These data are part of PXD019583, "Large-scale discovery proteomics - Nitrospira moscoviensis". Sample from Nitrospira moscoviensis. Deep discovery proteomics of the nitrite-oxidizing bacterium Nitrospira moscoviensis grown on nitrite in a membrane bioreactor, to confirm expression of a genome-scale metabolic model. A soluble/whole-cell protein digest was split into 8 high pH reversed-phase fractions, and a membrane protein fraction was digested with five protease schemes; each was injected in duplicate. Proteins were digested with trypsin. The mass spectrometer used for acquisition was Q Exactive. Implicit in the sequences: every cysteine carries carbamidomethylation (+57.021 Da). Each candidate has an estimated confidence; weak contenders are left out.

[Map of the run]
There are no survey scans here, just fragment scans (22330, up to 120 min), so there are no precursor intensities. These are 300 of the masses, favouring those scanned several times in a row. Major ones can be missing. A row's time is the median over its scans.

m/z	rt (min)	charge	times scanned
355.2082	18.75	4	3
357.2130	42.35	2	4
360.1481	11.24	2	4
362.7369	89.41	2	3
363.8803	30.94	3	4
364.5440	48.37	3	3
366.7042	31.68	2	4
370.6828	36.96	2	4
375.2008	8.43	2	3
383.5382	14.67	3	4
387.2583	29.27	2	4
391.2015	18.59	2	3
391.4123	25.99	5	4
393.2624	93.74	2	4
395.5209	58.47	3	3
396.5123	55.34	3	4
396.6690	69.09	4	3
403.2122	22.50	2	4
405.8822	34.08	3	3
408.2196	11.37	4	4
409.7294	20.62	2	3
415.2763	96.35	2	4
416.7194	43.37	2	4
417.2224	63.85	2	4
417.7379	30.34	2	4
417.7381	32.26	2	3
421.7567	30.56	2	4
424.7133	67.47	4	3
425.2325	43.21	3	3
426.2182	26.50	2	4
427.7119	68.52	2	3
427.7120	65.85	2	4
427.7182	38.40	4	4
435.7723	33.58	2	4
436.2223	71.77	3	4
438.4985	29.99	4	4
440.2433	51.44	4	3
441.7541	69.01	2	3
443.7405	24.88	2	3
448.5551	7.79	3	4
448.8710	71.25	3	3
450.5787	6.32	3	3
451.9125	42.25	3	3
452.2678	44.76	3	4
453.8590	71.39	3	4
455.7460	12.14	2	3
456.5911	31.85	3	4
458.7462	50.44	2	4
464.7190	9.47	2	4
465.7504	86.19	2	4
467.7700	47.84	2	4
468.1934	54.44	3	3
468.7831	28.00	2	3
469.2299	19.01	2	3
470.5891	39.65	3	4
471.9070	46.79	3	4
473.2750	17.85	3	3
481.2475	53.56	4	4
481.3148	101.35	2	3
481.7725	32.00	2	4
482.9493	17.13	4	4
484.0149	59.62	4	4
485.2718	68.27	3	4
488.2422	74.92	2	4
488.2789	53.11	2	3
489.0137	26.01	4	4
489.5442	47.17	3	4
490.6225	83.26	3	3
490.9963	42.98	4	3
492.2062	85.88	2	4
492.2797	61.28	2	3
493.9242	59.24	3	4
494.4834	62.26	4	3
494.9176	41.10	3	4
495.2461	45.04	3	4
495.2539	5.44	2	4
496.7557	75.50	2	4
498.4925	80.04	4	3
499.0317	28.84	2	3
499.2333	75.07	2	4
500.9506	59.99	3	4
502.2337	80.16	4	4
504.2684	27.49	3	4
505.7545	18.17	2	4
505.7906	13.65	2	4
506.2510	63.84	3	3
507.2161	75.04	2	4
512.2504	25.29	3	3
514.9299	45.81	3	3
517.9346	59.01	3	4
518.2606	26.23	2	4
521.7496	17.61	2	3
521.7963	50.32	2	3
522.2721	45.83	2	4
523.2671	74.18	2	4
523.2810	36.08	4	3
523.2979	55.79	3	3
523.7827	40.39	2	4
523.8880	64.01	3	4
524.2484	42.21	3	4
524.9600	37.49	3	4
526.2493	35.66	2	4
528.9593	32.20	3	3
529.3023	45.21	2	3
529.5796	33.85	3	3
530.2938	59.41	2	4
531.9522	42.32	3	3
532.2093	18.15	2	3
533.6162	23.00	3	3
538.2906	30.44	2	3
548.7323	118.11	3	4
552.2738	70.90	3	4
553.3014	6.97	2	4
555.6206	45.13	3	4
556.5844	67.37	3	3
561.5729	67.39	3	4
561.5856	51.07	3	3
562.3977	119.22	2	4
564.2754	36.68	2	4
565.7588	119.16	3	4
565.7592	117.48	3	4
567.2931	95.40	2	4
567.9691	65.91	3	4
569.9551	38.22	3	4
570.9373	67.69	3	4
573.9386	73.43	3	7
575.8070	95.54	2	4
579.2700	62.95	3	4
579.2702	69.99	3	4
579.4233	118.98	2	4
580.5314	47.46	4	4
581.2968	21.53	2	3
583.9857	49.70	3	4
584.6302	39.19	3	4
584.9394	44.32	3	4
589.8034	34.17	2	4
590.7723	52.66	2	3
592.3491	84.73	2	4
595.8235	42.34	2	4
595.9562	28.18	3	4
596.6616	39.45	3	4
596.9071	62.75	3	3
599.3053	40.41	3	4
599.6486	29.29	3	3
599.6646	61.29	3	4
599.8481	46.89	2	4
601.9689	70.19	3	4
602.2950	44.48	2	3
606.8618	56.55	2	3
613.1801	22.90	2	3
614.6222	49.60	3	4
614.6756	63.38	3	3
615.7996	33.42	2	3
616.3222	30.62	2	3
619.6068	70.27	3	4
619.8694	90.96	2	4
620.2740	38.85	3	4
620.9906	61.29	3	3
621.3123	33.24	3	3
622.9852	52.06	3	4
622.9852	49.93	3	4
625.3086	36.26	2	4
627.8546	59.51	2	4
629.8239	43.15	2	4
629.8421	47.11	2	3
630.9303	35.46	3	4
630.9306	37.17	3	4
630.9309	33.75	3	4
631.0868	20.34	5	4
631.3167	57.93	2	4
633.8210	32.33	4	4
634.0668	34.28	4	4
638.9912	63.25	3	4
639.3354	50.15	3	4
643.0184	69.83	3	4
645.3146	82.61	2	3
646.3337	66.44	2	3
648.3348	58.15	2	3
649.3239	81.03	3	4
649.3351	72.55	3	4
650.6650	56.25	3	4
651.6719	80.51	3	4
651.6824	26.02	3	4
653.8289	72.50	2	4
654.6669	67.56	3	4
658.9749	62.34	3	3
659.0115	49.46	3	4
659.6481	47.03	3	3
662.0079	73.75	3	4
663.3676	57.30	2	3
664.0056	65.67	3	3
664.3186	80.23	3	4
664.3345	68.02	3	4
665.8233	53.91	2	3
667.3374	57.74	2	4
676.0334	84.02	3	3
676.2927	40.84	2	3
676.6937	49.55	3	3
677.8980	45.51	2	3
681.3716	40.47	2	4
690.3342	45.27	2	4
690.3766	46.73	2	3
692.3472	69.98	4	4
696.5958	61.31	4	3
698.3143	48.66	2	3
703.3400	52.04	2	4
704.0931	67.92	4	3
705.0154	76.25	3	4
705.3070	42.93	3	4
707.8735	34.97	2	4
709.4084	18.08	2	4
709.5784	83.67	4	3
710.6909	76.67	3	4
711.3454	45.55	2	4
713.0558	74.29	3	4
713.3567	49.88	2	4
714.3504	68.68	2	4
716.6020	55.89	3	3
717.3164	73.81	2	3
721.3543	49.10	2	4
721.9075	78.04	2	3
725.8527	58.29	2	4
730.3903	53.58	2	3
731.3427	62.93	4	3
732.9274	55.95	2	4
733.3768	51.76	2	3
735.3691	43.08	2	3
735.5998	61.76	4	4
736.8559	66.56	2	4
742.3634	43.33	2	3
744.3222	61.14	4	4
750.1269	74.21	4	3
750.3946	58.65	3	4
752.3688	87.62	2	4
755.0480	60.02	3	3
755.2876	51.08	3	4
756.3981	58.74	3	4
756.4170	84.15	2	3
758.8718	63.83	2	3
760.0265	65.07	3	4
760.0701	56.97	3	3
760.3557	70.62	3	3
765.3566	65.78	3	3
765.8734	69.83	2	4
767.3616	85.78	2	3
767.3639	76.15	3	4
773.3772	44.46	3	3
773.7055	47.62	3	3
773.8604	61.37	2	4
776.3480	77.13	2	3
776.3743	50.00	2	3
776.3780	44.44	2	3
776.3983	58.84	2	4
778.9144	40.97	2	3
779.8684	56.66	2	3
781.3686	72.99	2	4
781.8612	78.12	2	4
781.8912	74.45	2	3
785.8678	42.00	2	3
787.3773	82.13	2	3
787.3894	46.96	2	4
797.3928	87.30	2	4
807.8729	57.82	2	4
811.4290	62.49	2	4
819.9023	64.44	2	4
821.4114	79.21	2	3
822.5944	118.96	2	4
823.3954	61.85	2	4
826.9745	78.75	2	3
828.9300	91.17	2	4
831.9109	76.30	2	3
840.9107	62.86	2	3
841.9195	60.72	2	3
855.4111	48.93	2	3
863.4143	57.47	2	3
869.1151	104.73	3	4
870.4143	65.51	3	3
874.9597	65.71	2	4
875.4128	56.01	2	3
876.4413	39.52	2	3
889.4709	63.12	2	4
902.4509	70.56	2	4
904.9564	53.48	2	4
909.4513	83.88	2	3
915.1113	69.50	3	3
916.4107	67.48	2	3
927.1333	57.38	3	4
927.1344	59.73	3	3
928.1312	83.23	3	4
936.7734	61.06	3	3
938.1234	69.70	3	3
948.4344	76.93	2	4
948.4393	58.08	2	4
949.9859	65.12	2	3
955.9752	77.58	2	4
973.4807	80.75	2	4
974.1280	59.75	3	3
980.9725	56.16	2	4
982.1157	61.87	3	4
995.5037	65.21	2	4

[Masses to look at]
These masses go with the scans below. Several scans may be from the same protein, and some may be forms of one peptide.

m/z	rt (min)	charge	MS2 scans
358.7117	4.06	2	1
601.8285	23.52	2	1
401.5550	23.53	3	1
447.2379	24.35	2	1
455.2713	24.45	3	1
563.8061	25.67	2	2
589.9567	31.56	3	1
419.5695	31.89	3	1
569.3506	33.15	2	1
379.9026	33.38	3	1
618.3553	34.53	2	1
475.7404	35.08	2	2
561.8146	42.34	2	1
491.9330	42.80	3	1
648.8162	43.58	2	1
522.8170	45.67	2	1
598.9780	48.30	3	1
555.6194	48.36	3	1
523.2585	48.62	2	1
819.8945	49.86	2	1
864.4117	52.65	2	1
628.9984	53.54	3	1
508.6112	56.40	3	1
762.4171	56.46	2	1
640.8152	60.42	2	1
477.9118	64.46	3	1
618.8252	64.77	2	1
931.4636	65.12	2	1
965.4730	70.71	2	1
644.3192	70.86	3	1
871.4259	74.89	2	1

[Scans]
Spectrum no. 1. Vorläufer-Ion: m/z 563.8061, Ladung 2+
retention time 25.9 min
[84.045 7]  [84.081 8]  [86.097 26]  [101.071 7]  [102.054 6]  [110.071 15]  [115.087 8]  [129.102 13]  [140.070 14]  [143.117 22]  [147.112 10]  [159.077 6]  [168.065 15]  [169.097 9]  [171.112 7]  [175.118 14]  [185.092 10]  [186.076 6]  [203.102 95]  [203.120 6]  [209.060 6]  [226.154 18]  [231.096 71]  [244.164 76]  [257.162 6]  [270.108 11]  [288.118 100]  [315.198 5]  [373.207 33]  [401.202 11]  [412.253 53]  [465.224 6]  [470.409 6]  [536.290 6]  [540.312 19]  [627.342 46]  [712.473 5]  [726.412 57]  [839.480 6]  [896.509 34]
Putative IDs: {"TEGIVSGAPAPK": "99%"}
Peak labels: y1 147.112; y2 244.164; y3 315.198; y4 412.253; y6 540.312; y7 627.342; y8 726.412; y10 896.509; b2 231.096; b3 288.118; b4 401.202; y1-H2O 129.102; y2-H2O 226.154; b3-H2O 270.108; a2 203.102; a4 373.207; int GI-CO 143.117; int AP 169.097; int GI 171.112; imm E-H2O 84.045; imm K-NH3 84.081; imm L/I 86.097; imm E 102.054

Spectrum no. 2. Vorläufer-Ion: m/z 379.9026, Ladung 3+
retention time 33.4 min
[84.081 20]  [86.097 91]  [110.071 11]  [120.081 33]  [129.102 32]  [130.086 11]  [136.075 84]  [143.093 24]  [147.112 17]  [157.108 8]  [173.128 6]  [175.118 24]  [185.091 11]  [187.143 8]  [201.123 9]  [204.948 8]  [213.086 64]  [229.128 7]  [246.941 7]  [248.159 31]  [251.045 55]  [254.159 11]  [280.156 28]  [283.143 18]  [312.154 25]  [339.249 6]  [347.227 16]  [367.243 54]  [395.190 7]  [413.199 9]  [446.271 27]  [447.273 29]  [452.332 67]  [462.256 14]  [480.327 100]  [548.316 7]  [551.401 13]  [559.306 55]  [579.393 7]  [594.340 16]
Putative IDs: {"RPIIVPDVTK": "99%"}
Peak labels: y1 147.112; y2 248.159; y3 347.227; y4 462.256; y5 559.306; y5²⁺ 280.156; b2 254.159; b3 367.243; b4 480.327; b5 579.393; y1-H2O 129.102; y1-NH3 130.086; b3-H2O²⁺ 175.118; a3 339.249; a4 452.332; a5 551.401; int VT-CO 173.128; int PD-CO 185.091; int VT 201.123; int PD 213.086; int VPD 312.154; int PDVT 413.199; imm K-NH3 84.081; imm L/I 86.097

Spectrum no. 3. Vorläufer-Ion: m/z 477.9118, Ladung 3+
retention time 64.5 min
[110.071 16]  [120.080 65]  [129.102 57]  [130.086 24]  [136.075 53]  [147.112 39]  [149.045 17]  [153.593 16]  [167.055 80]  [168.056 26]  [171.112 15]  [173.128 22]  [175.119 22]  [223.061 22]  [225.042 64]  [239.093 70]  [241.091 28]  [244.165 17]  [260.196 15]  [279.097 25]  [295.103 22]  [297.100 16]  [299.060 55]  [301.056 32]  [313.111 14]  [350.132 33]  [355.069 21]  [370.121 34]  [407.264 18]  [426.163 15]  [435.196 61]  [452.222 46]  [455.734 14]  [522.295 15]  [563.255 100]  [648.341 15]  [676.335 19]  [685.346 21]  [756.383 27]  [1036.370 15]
Putative IDs: {"RYDQLAYDFIK": "99%"}
Peak labels: y1 147.112; y2 260.196; y3 407.264; y4 522.295; y5 685.346; y6 756.383; b3 435.196; b4 563.255; b5 676.335; y1-H2O 129.102; y1-NH3 130.086; a5 648.341; int AYD 350.132; int YDF 426.163; imm F 120.080; imm Y 136.075

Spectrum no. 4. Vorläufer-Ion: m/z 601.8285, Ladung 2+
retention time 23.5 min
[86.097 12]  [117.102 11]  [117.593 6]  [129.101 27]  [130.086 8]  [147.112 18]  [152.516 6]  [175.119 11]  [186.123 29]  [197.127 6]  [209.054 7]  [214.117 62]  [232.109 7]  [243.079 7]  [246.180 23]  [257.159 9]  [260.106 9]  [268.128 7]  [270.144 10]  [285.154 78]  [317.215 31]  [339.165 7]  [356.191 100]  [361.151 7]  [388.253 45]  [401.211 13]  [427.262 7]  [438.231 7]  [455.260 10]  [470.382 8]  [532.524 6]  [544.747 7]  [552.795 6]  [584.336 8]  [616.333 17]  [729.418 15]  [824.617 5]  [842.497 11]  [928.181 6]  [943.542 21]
Putative IDs: {"VCTLLSKPER": "99%"}
Peak labels: y1 175.119; y3 401.211; y5 616.333; y6 729.418; y7 842.497; y8 943.542; b2 260.106; b3 361.151; a2 232.109; imm L/I 86.097

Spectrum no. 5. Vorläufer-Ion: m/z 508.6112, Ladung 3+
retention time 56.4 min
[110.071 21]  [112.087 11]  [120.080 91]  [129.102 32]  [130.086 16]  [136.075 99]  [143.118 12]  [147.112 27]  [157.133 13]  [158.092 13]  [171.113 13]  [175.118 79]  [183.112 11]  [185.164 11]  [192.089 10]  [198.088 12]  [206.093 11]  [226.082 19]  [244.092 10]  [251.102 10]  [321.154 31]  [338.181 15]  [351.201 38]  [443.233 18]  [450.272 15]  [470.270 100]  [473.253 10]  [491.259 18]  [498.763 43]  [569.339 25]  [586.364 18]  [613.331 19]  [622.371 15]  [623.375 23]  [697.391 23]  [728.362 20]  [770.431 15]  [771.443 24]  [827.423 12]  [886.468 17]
Putative IDs: {"RVVDVQVDYVGFK": "99%"}
Peak labels: y1 147.112; y3 351.201; y4 450.272; y5 613.331; y6 728.362; y7 827.423; b4 470.270; b5 569.339; b6 697.391; y1-H2O 129.102; y1-NH3 130.086; b2-NH3²⁺ 120.080; imm R-NH3 112.087; imm Y 136.075

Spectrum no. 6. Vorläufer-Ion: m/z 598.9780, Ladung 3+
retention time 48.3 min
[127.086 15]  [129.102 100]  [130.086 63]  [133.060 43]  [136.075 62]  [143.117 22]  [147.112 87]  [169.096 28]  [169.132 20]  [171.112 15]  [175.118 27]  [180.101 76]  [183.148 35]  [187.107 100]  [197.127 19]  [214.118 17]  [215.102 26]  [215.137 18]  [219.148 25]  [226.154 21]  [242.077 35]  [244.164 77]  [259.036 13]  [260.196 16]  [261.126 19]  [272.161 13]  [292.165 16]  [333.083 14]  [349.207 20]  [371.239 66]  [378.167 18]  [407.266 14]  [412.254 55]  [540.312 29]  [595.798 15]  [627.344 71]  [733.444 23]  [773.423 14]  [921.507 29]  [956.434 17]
Relative to scan 1, this peptide measures about 668.31 Da heavier. Recurring here: that scan's y1, y2, y4, y6 and y7. Moved by the same mass: that scan's b3 to 956.434 (b8 here).
Putative IDs: {"DVYYKTEGIVSGAPAPK": "99%"}
Peak labels: y1 147.112; y2 244.164; y4 412.254; y6 540.312; y7 627.344; b2 215.102; b3 378.167; b8 956.434; y1-H2O 129.102; y1-NH3 130.086; y2-H2O 226.154; a2 187.107; int GI-CO 143.117; int AP 169.096; int GI 171.112; int YK 292.165; imm Y 136.075

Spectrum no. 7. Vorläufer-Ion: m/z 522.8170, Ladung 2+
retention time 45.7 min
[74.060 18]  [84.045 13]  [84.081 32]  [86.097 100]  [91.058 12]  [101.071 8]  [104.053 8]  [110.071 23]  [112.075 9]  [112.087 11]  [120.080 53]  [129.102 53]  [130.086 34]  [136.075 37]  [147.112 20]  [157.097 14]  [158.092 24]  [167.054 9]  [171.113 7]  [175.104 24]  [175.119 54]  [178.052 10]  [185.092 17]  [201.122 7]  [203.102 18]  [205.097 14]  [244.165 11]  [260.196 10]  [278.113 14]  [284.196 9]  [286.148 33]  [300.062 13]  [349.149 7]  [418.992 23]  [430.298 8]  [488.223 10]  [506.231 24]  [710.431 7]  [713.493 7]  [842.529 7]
Putative IDs: {"TTEALVAVIK": "99%"}
Peak labels: y1 147.112; y2 260.196; y4 430.298; y7 713.493; y8 842.529; b2 203.102; y1-H2O 129.102; y1-NH3 130.086; b2-H2O 185.092; a1 74.060; int ALV 284.196; imm E-H2O 84.045; imm K-NH3 84.081; imm L/I 86.097

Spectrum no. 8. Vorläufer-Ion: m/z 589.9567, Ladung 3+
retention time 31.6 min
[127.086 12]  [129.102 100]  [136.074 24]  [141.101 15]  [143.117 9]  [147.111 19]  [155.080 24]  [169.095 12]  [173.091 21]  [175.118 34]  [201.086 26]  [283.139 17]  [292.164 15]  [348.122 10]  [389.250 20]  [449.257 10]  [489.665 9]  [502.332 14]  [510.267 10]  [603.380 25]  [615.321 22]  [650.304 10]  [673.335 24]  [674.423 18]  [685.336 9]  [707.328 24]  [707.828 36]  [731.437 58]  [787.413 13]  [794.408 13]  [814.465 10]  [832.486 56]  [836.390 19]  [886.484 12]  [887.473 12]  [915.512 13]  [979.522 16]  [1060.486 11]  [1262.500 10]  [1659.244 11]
Putative IDs: {"KGPAPGQASHYYSFTR with an M+1 precursor": "90%"}
Peak labels: y1 175.118; y4 510.267; y5 673.335; y6 836.390; y8 1060.486; y12²⁺ 707.328; b9 794.408; y11-NH3²⁺ 650.304; b2-NH3 169.095; int PGQ 283.139; imm Y 136.074; y12²⁺ 13C 707.828

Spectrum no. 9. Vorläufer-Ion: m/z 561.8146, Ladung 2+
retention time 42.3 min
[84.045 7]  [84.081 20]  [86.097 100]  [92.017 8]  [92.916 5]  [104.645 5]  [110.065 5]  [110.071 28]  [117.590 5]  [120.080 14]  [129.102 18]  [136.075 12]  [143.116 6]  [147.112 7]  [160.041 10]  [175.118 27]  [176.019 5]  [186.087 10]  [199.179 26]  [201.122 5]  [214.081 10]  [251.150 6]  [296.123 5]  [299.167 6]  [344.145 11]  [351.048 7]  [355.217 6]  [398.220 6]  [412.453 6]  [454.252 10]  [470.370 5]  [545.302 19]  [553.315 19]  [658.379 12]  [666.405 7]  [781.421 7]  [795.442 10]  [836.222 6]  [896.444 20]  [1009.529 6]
Putative IDs: {"ILDDIVAHAR": "99%"}
Peak labels: y1 175.118; y4 454.252; y5 553.315; y6 666.405; y7 781.421; y8 896.444; y9 1009.529; a2 199.179; int LDD 344.145; imm L/I 86.097; imm H 110.071

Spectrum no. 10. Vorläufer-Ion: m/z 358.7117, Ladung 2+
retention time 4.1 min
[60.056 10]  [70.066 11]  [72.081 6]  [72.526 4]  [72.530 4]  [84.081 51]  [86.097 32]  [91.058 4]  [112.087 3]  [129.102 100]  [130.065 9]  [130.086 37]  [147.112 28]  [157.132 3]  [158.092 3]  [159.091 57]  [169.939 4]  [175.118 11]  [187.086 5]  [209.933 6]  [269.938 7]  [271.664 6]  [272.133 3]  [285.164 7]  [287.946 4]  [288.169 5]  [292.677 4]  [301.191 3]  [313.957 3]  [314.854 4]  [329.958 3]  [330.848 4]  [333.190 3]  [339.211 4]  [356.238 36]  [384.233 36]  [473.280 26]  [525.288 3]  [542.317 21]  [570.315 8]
Putative IDs: unknown

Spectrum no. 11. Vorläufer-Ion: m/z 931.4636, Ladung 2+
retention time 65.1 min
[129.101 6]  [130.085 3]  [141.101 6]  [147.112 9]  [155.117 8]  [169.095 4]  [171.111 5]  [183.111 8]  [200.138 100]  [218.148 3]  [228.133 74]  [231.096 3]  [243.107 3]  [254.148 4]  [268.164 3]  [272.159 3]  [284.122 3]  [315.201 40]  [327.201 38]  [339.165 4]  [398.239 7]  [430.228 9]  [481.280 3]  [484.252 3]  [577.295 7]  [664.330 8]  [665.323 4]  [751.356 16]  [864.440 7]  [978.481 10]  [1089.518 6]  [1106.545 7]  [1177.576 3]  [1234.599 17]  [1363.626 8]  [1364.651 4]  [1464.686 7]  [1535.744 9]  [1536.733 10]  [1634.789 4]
Putative IDs: {"NIVATEGAQNLSSFDPAK": "99%"}
Peak labels: y1 147.112; y2 218.148; y3 315.201; y4 430.228; y5 577.295; y6 664.330; y7 751.356; y8 864.440; y9 978.481; y10 1106.545; y11 1177.576; y12 1234.599; y13 1363.626; y14 1464.686; y16 1634.789; b2 228.133; b3 327.201; b4 398.239; y1-H2O 129.101; y1-NH3 130.085; y10-NH3 1089.518; b5-H2O 481.280; a2 200.138; int PA-CO 141.101; int PA 169.095; int VA 171.111; int TE 231.096; int QN 243.107; int VAT-H2O 254.148; int VAT 272.159; int DPA 284.122

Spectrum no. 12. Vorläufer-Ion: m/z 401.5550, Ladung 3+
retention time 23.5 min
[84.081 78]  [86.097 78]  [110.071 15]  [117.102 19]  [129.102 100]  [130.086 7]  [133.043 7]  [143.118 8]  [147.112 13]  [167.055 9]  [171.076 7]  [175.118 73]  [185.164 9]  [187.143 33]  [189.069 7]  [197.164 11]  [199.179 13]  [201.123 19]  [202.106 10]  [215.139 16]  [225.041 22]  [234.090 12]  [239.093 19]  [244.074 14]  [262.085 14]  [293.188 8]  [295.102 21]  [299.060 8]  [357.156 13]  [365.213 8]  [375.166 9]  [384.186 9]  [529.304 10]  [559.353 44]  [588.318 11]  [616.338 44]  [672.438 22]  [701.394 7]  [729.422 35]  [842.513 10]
Same neutral mass as scan 4, at another charge and at about the same time. The peaks in common include that scan's y1, y5, y6 and y7.
Putative IDs: {"VCTLLSKPER": "98%"}
Peak labels: y1 175.118; y4 529.304; y5 616.338; y6 729.422; y6²⁺ 365.213; y7 842.513; y3-NH3 384.186; int CTL-H2O 357.156; int CTL 375.166; imm K-NH3 84.081; imm L/I 86.097; imm C(cam) 133.043

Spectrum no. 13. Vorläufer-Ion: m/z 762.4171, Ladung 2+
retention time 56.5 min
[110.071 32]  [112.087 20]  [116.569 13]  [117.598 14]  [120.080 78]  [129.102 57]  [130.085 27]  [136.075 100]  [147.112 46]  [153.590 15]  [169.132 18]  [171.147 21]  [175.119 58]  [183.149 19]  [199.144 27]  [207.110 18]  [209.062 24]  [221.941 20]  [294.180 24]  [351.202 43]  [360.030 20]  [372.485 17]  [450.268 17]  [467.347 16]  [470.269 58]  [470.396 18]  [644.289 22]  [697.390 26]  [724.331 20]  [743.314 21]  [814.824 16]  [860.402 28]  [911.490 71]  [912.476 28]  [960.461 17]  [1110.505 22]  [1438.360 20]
The same neutral mass as scan 5, at another charge and at about the same time. The peaks in common include scan 5's b4, b6, y1, y3 and y4.
Putative IDs: {"RVVDVQVDYVGFK": "90%"}
Peak labels: y1 147.112; y2 294.180; y3 351.202; y4 450.268; b4 470.269; b6 697.390; b8 911.490; y1-H2O 129.102; y1-NH3 130.085; int VV-CO 171.147; int VV 199.144; imm R-NH3 112.087; imm F 120.080; imm Y 136.075

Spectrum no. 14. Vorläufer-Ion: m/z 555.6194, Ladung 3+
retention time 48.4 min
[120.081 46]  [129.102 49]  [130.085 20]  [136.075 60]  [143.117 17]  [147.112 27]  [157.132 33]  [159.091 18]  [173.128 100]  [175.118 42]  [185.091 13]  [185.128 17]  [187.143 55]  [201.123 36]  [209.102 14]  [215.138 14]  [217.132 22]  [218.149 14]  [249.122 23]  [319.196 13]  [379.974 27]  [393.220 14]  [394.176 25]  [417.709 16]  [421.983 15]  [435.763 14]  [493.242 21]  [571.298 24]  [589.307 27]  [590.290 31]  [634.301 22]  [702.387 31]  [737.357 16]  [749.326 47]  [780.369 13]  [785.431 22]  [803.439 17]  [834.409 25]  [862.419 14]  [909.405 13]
Putative IDs: {"SRPFTLTIDGEETAK": "99%"}
Peak labels: y1 147.112; y2 218.149; y3 319.196; y6 634.301; y7 749.326; y8 862.419; b5 589.307; b6 702.387; b7 803.439; y1-H2O 129.102; y1-NH3 130.085; y2-NH3 201.123; b5-H2O 571.298; b7-H2O 785.431; b7-H2O²⁺ 393.220; imm F 120.081

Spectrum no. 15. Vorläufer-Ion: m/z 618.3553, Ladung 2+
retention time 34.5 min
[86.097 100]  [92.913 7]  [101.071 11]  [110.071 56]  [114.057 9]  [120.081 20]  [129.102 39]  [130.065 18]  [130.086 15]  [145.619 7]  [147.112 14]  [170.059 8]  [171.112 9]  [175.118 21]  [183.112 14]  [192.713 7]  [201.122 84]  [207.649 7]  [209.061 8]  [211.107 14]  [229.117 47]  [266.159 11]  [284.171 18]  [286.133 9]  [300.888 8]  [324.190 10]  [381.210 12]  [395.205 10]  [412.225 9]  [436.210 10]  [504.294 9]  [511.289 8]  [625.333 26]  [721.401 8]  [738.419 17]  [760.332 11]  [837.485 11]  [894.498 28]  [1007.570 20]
Putative IDs: {"EVIGVINVQHK": "99%"}
Peak labels: y1 147.112; y2 284.171; y3 412.225; y4 511.289; y5 625.333; y6 738.419; y7 837.485; y8 894.498; y9 1007.570; y9²⁺ 504.294; b2 229.117; y1-H2O 129.102; y1-NH3 130.086; y2-H2O 266.159; y3-NH3 395.205; y6-NH3 721.401; b2-H2O 211.107; b3-H2O 324.190; b4-H2O 381.210; a2 201.122; int IG 171.112; imm L/I 86.097; imm Q 101.071; imm H 110.071

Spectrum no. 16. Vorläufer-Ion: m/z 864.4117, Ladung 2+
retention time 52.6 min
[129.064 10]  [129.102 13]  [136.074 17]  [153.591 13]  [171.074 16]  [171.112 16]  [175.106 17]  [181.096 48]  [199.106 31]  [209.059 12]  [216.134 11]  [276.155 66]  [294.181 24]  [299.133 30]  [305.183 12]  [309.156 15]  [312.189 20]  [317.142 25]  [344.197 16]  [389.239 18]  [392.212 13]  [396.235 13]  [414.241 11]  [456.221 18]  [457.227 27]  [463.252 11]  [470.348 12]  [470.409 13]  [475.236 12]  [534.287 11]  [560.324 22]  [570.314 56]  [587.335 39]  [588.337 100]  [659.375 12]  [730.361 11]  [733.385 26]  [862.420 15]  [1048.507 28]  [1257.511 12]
Putative IDs: {"STQVTYWEGAAAASGTK": "99%"}
Peak labels: y3 305.183; y4 392.212; y5 463.252; y6 534.287; y9 733.385; y10 862.420; y11 1048.507; b3 317.142; y1-H2O 129.102; b2-H2O 171.074; b3-H2O 299.133; imm Y 136.074

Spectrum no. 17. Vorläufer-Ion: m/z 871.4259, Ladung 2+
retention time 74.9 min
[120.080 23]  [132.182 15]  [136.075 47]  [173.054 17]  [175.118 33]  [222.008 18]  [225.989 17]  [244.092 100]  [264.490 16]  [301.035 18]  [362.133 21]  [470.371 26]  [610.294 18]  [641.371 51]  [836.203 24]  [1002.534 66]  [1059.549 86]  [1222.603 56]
Putative IDs: {"DGALYYGPYTPANALR": "90%"}
Peak labels: y1 175.118; y6 641.371; y9 1002.534; y10 1059.549; y11 1222.603; b2 173.054; b3 244.092; imm Y 136.075

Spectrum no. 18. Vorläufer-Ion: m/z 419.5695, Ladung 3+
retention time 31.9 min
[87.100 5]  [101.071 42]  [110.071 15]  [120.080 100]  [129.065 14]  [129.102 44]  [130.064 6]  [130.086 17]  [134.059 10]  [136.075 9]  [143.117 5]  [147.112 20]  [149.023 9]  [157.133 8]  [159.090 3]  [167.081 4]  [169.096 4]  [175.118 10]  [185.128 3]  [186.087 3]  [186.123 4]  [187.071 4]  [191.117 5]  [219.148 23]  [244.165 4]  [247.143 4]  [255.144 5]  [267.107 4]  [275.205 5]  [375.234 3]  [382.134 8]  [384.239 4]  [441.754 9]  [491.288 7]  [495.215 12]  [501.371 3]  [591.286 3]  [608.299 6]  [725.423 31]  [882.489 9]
Putative IDs: {"GAFVDEHLLKK": "99%"}
Peak labels: y1 147.112; y2 275.205; y4 501.371; y6²⁺ 384.239; y7 882.489; y7²⁺ 441.754; y8²⁺ 491.288; b2 129.065; y1-H2O 129.102; y1-NH3 130.086; y6-H2O²⁺ 375.234; a2 101.071; int FV-CO 219.148; int FV 247.143; int EH 267.107; int DEH 382.134; int DEHL 495.215; imm H 110.071; imm F 120.080

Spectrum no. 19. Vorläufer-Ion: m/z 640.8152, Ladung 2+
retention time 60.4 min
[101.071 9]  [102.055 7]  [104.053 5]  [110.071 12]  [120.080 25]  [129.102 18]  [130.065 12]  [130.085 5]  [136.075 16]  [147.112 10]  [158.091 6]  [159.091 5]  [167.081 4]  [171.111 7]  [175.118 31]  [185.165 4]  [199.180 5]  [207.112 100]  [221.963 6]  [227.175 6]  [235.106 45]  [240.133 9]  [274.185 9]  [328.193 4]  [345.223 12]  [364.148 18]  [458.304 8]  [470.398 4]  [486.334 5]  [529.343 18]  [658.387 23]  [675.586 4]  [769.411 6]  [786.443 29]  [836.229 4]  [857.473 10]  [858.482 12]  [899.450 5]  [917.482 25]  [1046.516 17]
Putative IDs: {"SFEMQEALAVR": "99%"}
Peak labels: y1 175.118; y2 274.185; y3 345.223; y4 458.304; y5 529.343; y6 658.387; y7 786.443; y8 917.482; y9 1046.516; b2 235.106; b3 364.148; y1-NH3 158.091; y3-NH3 328.193; y7-NH3 769.411; a2 207.112; int AV 171.111; imm Q 101.071; imm E 102.055; imm M 104.053; imm F 120.080

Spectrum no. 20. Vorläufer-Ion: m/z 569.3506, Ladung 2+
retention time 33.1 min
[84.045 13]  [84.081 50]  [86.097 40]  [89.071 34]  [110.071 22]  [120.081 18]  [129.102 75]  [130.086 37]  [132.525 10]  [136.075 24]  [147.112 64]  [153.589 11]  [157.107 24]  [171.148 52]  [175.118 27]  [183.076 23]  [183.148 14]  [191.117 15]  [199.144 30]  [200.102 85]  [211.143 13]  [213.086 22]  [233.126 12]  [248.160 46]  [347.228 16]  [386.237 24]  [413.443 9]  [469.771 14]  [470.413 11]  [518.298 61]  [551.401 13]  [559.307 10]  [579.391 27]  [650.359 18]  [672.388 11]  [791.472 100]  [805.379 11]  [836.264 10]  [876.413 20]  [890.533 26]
Same neutral mass as scan 2, in a different charge state and at about the same time. Recurring here: scan 2's b5, y1, y2, y3 and y5.
Putative IDs: {"RPIIVPDVTK": "99%"}
Peak labels: y1 147.112; y2 248.160; y3 347.228; y5 559.307; y7²⁺ 386.237; b5 579.391; b7 791.472; b8 890.533; y1-H2O 129.102; y1-NH3 130.086; a5 551.401; imm K-NH3 84.081; imm L/I 86.097

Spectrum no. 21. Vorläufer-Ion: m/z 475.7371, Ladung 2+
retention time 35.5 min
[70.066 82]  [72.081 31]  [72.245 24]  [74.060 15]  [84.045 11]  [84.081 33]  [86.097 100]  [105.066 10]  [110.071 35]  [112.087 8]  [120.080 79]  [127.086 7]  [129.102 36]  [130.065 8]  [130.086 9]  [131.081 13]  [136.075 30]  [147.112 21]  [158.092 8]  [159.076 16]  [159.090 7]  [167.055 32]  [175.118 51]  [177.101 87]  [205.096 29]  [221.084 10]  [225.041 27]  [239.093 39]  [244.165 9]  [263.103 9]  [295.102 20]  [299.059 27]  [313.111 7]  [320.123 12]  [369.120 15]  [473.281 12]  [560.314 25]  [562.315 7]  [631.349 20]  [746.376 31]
Putative IDs: {"GFDASALNR": "99%"}
Peak labels: y1 175.118; y4 473.281; y5 560.314; y6 631.349; y7 746.376; b2 205.096; b3 320.123; y1-NH3 158.092; a2 177.101; int AS-CO 131.081; int AS 159.076; int FD 263.103; imm L/I 86.097; imm R-NH3 112.087; imm F 120.080

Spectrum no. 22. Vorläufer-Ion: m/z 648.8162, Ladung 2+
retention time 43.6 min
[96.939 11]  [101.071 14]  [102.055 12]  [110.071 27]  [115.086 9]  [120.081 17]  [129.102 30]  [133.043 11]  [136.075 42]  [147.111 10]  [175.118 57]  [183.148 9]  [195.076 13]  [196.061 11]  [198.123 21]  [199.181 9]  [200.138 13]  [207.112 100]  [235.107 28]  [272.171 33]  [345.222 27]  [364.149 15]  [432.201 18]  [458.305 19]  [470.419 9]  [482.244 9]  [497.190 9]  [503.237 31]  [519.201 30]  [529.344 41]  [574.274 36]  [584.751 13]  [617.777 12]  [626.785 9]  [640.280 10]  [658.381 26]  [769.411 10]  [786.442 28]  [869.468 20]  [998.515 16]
Relative to scan 19, the neutral mass is about 16.00 Da heavier. Recurring here: scan 19's b2, b3, y1, y3, y4, y5, y6 and y7.
Putative IDs: {"SFEM(+15.99)QEALAVR": "99%"}
Peak labels: y1 175.118; y3 345.222; y4 458.305; y5 529.344; y6 658.381; y7 786.442; b2 235.107; b3 364.149; y7-NH3 769.411; y9-CH4SO 998.515; a2 207.112; imm Q 101.071; imm E 102.055; imm F 120.081

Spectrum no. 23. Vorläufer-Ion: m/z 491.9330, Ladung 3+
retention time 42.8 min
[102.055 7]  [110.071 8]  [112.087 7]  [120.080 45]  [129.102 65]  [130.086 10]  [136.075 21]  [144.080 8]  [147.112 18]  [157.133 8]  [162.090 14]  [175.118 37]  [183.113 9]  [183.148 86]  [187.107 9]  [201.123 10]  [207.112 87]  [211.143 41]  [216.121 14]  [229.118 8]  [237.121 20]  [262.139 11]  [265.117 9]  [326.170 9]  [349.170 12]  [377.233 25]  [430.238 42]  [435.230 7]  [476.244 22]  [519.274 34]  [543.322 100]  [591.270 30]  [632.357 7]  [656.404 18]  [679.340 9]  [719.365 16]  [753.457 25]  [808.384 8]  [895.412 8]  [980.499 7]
Putative IDs: {"TNKEIANALGLSDK": "90%"}
Peak labels: y1 147.112; y2 262.139; y3 349.170; y5 519.274; y6 632.357; b4²⁺ 237.121; y1-H2O 129.102; y1-NH3 130.086; imm E 102.055

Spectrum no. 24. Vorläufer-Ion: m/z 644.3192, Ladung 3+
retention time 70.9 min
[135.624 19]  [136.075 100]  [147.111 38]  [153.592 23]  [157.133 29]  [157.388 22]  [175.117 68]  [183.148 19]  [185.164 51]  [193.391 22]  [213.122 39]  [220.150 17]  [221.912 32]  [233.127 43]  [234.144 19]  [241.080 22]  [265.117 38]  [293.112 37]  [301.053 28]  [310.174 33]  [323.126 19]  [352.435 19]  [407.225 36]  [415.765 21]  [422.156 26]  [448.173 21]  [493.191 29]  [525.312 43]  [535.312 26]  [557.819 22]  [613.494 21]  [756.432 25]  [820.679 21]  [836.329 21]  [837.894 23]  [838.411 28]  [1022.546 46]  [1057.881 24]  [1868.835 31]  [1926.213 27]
Putative IDs: {"YEEASTNLPYNLSTLSK with an M+1 precursor": "90%"}
Peak labels: y1 147.111; y2 234.144; y5 535.312; y9 1022.546; b2 293.112; b3 422.156; b4 493.191; a2 265.117; imm Y 136.075

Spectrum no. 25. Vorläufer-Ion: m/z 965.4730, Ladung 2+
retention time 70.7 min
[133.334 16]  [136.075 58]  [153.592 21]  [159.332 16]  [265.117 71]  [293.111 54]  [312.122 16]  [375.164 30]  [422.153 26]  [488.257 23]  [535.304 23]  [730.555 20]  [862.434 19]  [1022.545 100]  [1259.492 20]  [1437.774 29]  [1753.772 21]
Putative IDs: {"YEEASTNLPYNLSTLSK": "90%"}
Peak labels: y5 535.304; y9 1022.545; b2 293.111; b3 422.153; a2 265.117; int PYN 375.164; imm Y 136.075

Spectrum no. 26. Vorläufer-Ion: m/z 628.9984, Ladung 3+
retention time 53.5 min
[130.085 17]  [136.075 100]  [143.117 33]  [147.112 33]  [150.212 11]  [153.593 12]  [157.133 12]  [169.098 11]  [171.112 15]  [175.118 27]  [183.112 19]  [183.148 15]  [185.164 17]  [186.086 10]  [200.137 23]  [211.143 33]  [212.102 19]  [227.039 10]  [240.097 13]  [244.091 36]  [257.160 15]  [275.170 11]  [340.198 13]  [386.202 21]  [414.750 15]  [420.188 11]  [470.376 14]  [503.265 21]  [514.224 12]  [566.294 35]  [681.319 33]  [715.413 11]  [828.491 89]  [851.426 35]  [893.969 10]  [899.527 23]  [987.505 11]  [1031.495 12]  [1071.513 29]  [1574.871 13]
Putative IDs: {"IPNKYVVGYGLDYQQK": "99%"}
Peak labels: y1 147.112; y2 275.170; y4 566.294; y5 681.319; y7 851.426; y9 1071.513; b2 211.143; b6 715.413; y1-NH3 130.085; y2-H2O 257.160; y3-NH3 386.202; a2 183.148; int GL-CO 143.117; int GL 171.112; int PN 212.102; int PNK 340.198; int YQQ 420.188; imm Y 136.075

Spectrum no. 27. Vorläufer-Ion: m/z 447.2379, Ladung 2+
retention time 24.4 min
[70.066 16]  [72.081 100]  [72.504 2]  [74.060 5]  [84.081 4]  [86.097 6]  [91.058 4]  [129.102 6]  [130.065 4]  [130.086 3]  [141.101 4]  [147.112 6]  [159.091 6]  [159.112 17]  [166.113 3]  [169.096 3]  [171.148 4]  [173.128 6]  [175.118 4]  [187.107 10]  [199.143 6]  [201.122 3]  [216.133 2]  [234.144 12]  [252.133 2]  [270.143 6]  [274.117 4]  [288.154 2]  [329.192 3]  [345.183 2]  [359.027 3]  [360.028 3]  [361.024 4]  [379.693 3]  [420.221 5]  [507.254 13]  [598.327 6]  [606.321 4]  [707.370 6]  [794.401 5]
Putative IDs: {"VSTVSWSK": "99%"}
Peak labels: y1 147.112; y2 234.144; y3 420.221; y4 507.254; y5 606.321; y6 707.370; y7 794.401; b2 187.107; b3 288.154; y1-H2O 129.102; y1-NH3 130.086; y2-H2O 216.133; y6-H2O²⁺ 345.183; b2-H2O 169.096; b3-H2O 270.143; a2 159.112; int TV-CO 173.128; int TV 201.122; int SW 274.117; imm V 72.081; imm T 74.060; imm K-NH3 84.081; imm W 159.091

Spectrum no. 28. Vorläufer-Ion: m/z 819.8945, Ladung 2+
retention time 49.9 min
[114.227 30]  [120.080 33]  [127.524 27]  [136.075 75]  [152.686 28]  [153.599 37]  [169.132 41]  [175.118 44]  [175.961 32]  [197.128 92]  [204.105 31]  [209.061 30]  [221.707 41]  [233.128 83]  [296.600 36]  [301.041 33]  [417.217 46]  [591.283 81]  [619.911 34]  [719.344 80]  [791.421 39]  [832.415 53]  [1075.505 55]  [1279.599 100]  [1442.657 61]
Putative IDs: {"VPYGFENIQSSQNR": "99%"}
Peak labels: y1 175.118; y5 591.283; y6 719.344; y7 832.415; y9 1075.505; y11 1279.599; y12 1442.657; b2 197.128; b4 417.217; a2 169.132; imm F 120.080; imm Y 136.075

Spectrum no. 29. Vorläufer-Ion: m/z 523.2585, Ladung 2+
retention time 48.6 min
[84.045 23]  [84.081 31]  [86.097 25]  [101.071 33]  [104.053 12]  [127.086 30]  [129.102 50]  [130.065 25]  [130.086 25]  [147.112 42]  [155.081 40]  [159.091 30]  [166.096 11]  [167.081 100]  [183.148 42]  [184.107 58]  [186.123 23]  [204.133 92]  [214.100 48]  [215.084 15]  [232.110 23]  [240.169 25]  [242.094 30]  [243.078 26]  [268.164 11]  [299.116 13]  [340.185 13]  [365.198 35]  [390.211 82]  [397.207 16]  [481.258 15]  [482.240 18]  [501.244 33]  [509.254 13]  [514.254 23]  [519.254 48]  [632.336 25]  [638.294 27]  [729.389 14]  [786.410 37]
Putative IDs: {"QMGPIEWGK": "99%"}
Peak labels: y1 147.112; y2 204.133; y3 390.211; y4 519.254; y5 632.336; y6 729.389; y6²⁺ 365.198; y7 786.410; y1-H2O 129.102; y1-NH3 130.086; y2-H2O 186.123; y4-H2O 501.244; b2-H2O 242.094; b2-NH3 243.078; b3-H2O 299.116; b5-H2O 509.254; b6-H2O 638.294; a1 101.071; a2 232.110; precursor-H2O²⁺ 514.254; int GP-CO 127.086; int GP 155.081; int GPI 268.164; int PIE 340.185; int GPIE 397.207; imm E-H2O 84.045; imm K-NH3 84.081; imm L/I 86.097; imm M 104.053; imm W 159.091

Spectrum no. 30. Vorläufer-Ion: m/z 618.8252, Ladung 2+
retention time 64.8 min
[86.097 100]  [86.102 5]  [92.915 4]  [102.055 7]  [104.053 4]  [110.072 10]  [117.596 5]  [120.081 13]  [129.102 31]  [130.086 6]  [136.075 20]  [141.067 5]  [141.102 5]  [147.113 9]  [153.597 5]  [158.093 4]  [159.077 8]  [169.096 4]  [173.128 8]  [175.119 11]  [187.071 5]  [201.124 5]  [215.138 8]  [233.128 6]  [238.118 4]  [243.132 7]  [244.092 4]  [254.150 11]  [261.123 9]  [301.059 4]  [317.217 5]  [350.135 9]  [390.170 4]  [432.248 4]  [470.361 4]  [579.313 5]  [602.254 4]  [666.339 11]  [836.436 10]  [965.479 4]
Putative IDs: {"ASIEGLSFDVAK": "99%"}
Peak labels: y1 147.113; y3 317.217; y4 432.248; y5 579.313; y6 666.339; y8 836.436; y9 965.479; b2 159.077; y1-H2O 129.102; y1-NH3 130.086; y2-NH3 201.124; b2-H2O 141.067; b3-H2O 254.150; int EG 187.071; int IE-CO 215.138; int IE 243.132; int SFD 350.135; imm L/I 86.097; imm E 102.055; imm F 120.081

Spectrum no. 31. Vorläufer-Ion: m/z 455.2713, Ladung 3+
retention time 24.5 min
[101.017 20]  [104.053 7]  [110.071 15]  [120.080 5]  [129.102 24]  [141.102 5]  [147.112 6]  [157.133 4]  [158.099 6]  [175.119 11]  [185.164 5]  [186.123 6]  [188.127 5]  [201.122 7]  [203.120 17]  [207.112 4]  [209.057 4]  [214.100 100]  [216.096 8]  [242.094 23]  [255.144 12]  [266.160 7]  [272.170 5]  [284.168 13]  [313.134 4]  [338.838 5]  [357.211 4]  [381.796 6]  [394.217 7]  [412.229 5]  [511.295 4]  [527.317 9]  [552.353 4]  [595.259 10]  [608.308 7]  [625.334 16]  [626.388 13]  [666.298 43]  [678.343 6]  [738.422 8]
Against scan 15, this peptide measures about 128.10 Da heavier. The peaks in common include scan 15's y1, y2, y3, y4, y5 and y6. Moved by the same mass: scan 15's b2 to 357.211 (b3 here).
Putative IDs: {"KEVIGVINVQHK": "99%"}
Peak labels: y1 147.112; y2 284.168; y3 412.229; y4 511.295; y5 625.334; y6 738.422; b3 357.211; b5 527.317; b6 626.388; y1-H2O 129.102; y2-H2O 266.160; y3-H2O 394.217; y5-NH3 608.308; imm H 110.071

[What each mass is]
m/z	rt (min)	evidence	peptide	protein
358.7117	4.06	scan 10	not assigned	-
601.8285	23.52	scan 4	VCTLLSKPER	hpt
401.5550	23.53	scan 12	VCTLLSKPER	hpt
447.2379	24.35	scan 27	VSTVSWSK	Cytochrome ubiquinol oxidase subunit I (A0A0K2GGF2)
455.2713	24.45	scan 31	KEVIGVINVQHK	ANTAR domain-containing protein (A0A0K2GAP7)
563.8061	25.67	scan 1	TEGIVSGAPAPK	Cytochrome ubiquinol oxidase subunit I (A0A0K2GGF2)
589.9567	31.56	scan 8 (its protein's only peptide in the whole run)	KGPAPGQASHYYSFTR with an M+1 precursor	AttH domain-containing protein (A0A0K2G7H1) (rests on one peptide)
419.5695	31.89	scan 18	GAFVDEHLLKK	rpsS
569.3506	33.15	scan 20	RPIIVPDVTK	ANTAR domain-containing protein (A0A0K2GAP7)
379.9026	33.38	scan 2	RPIIVPDVTK	ANTAR domain-containing protein (A0A0K2GAP7)
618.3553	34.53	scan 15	EVIGVINVQHK	ANTAR domain-containing protein (A0A0K2GAP7)
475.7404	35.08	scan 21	GFDASALNR	TonB-dependent receptor (A0A0K2GAR6)
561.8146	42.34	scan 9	ILDDIVAHAR	MPN domain-containing protein (A0A0K2GCZ1)
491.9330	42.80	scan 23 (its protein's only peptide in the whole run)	TNKEIANALGLSDK	devR (rests on one peptide)
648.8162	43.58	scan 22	SFEM(+15.99)QEALAVR	ANTAR domain-containing protein (A0A0K2GAP7)
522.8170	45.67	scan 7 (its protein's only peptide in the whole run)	TTEALVAVIK	mraW (rests on one peptide)
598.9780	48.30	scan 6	DVYYKTEGIVSGAPAPK	Cytochrome ubiquinol oxidase subunit I (A0A0K2GGF2)
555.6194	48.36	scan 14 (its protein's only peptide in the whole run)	SRPFTLTIDGEETAK	trxB (rests on one peptide)
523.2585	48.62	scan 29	QMGPIEWGK	Cytochrome ubiquinol oxidase subunit I (A0A0K2GGF2)
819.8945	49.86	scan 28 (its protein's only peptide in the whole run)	VPYGFENIQSSQNR	Secreted protein (A0A0K2GJJ5) (rests on one peptide)
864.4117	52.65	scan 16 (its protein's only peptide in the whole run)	STQVTYWEGAAAASGTK	AttH domain-containing protein (A0A0K2G7H1) (rests on one peptide)
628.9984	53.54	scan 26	IPNKYVVGYGLDYQQK	hpt
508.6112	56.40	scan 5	RVVDVQVDYVGFK	hpt
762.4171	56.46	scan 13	RVVDVQVDYVGFK	hpt
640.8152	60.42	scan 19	SFEMQEALAVR	ANTAR domain-containing protein (A0A0K2GAP7)
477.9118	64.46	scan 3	RYDQLAYDFIK	Cytochrome ubiquinol oxidase subunit I (A0A0K2GGF2)
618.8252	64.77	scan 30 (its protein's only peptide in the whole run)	ASIEGLSFDVAK	Solute-binding protein family 3/N-terminal domain-containing protein (A0A0K2GF71) (rests on one peptide)
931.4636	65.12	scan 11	NIVATEGAQNLSSFDPAK	MPN domain-containing protein (A0A0K2GCZ1)
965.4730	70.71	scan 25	YEEASTNLPYNLSTLSK	TonB-dependent receptor (A0A0K2GAR6)
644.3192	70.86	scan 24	YEEASTNLPYNLSTLSK with an M+1 precursor	TonB-dependent receptor (A0A0K2GAR6)
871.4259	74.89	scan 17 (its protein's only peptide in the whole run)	DGALYYGPYTPANALR	uvrC (rests on one peptide)

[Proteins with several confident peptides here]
- Scans 1, 3, 6, 27 and 29: 5 peptides of Cytochrome ubiquinol oxidase subunit I (NITMOv2_3643, A0A0K2GGF2). These scans cover residues 53-69, 127-137, 453-460 and 523-531 of its 634 residues.
- Scans 2, 15, 19, 20, 22 and 31: 4 peptides of ANTAR domain-containing protein (NITMOv2_1249, A0A0K2GAP7). These scans cover residues 140-151, 272-281 and 352-362 of its 420 residues.
- Scans 4, 5, 12, 13 and 26: 3 peptides of Hypoxanthine phosphoribosyltransferase (hpt, A0A0K2GBF0). These scans cover residues 124-162 of its 180 residues.
- Scans 8 and 16: 2 peptides of AttH domain-containing protein (NITMOv2_0465, A0A0K2G7H1). These scans cover residues 205-220 and 354-370 of its 394 residues.
- Scans 9 and 11: 2 peptides of MPN domain-containing protein (NITMOv2_2403, A0A0K2GCZ1). These scans cover residues 10-19 and 45-62 of its 169 residues.
- Scans 21, 24 and 25: 2 peptides of TonB-dependent receptor (NITMOv2_1614, A0A0K2GAR6). These scans cover residues 63-79 and 548-556 of its 715 residues.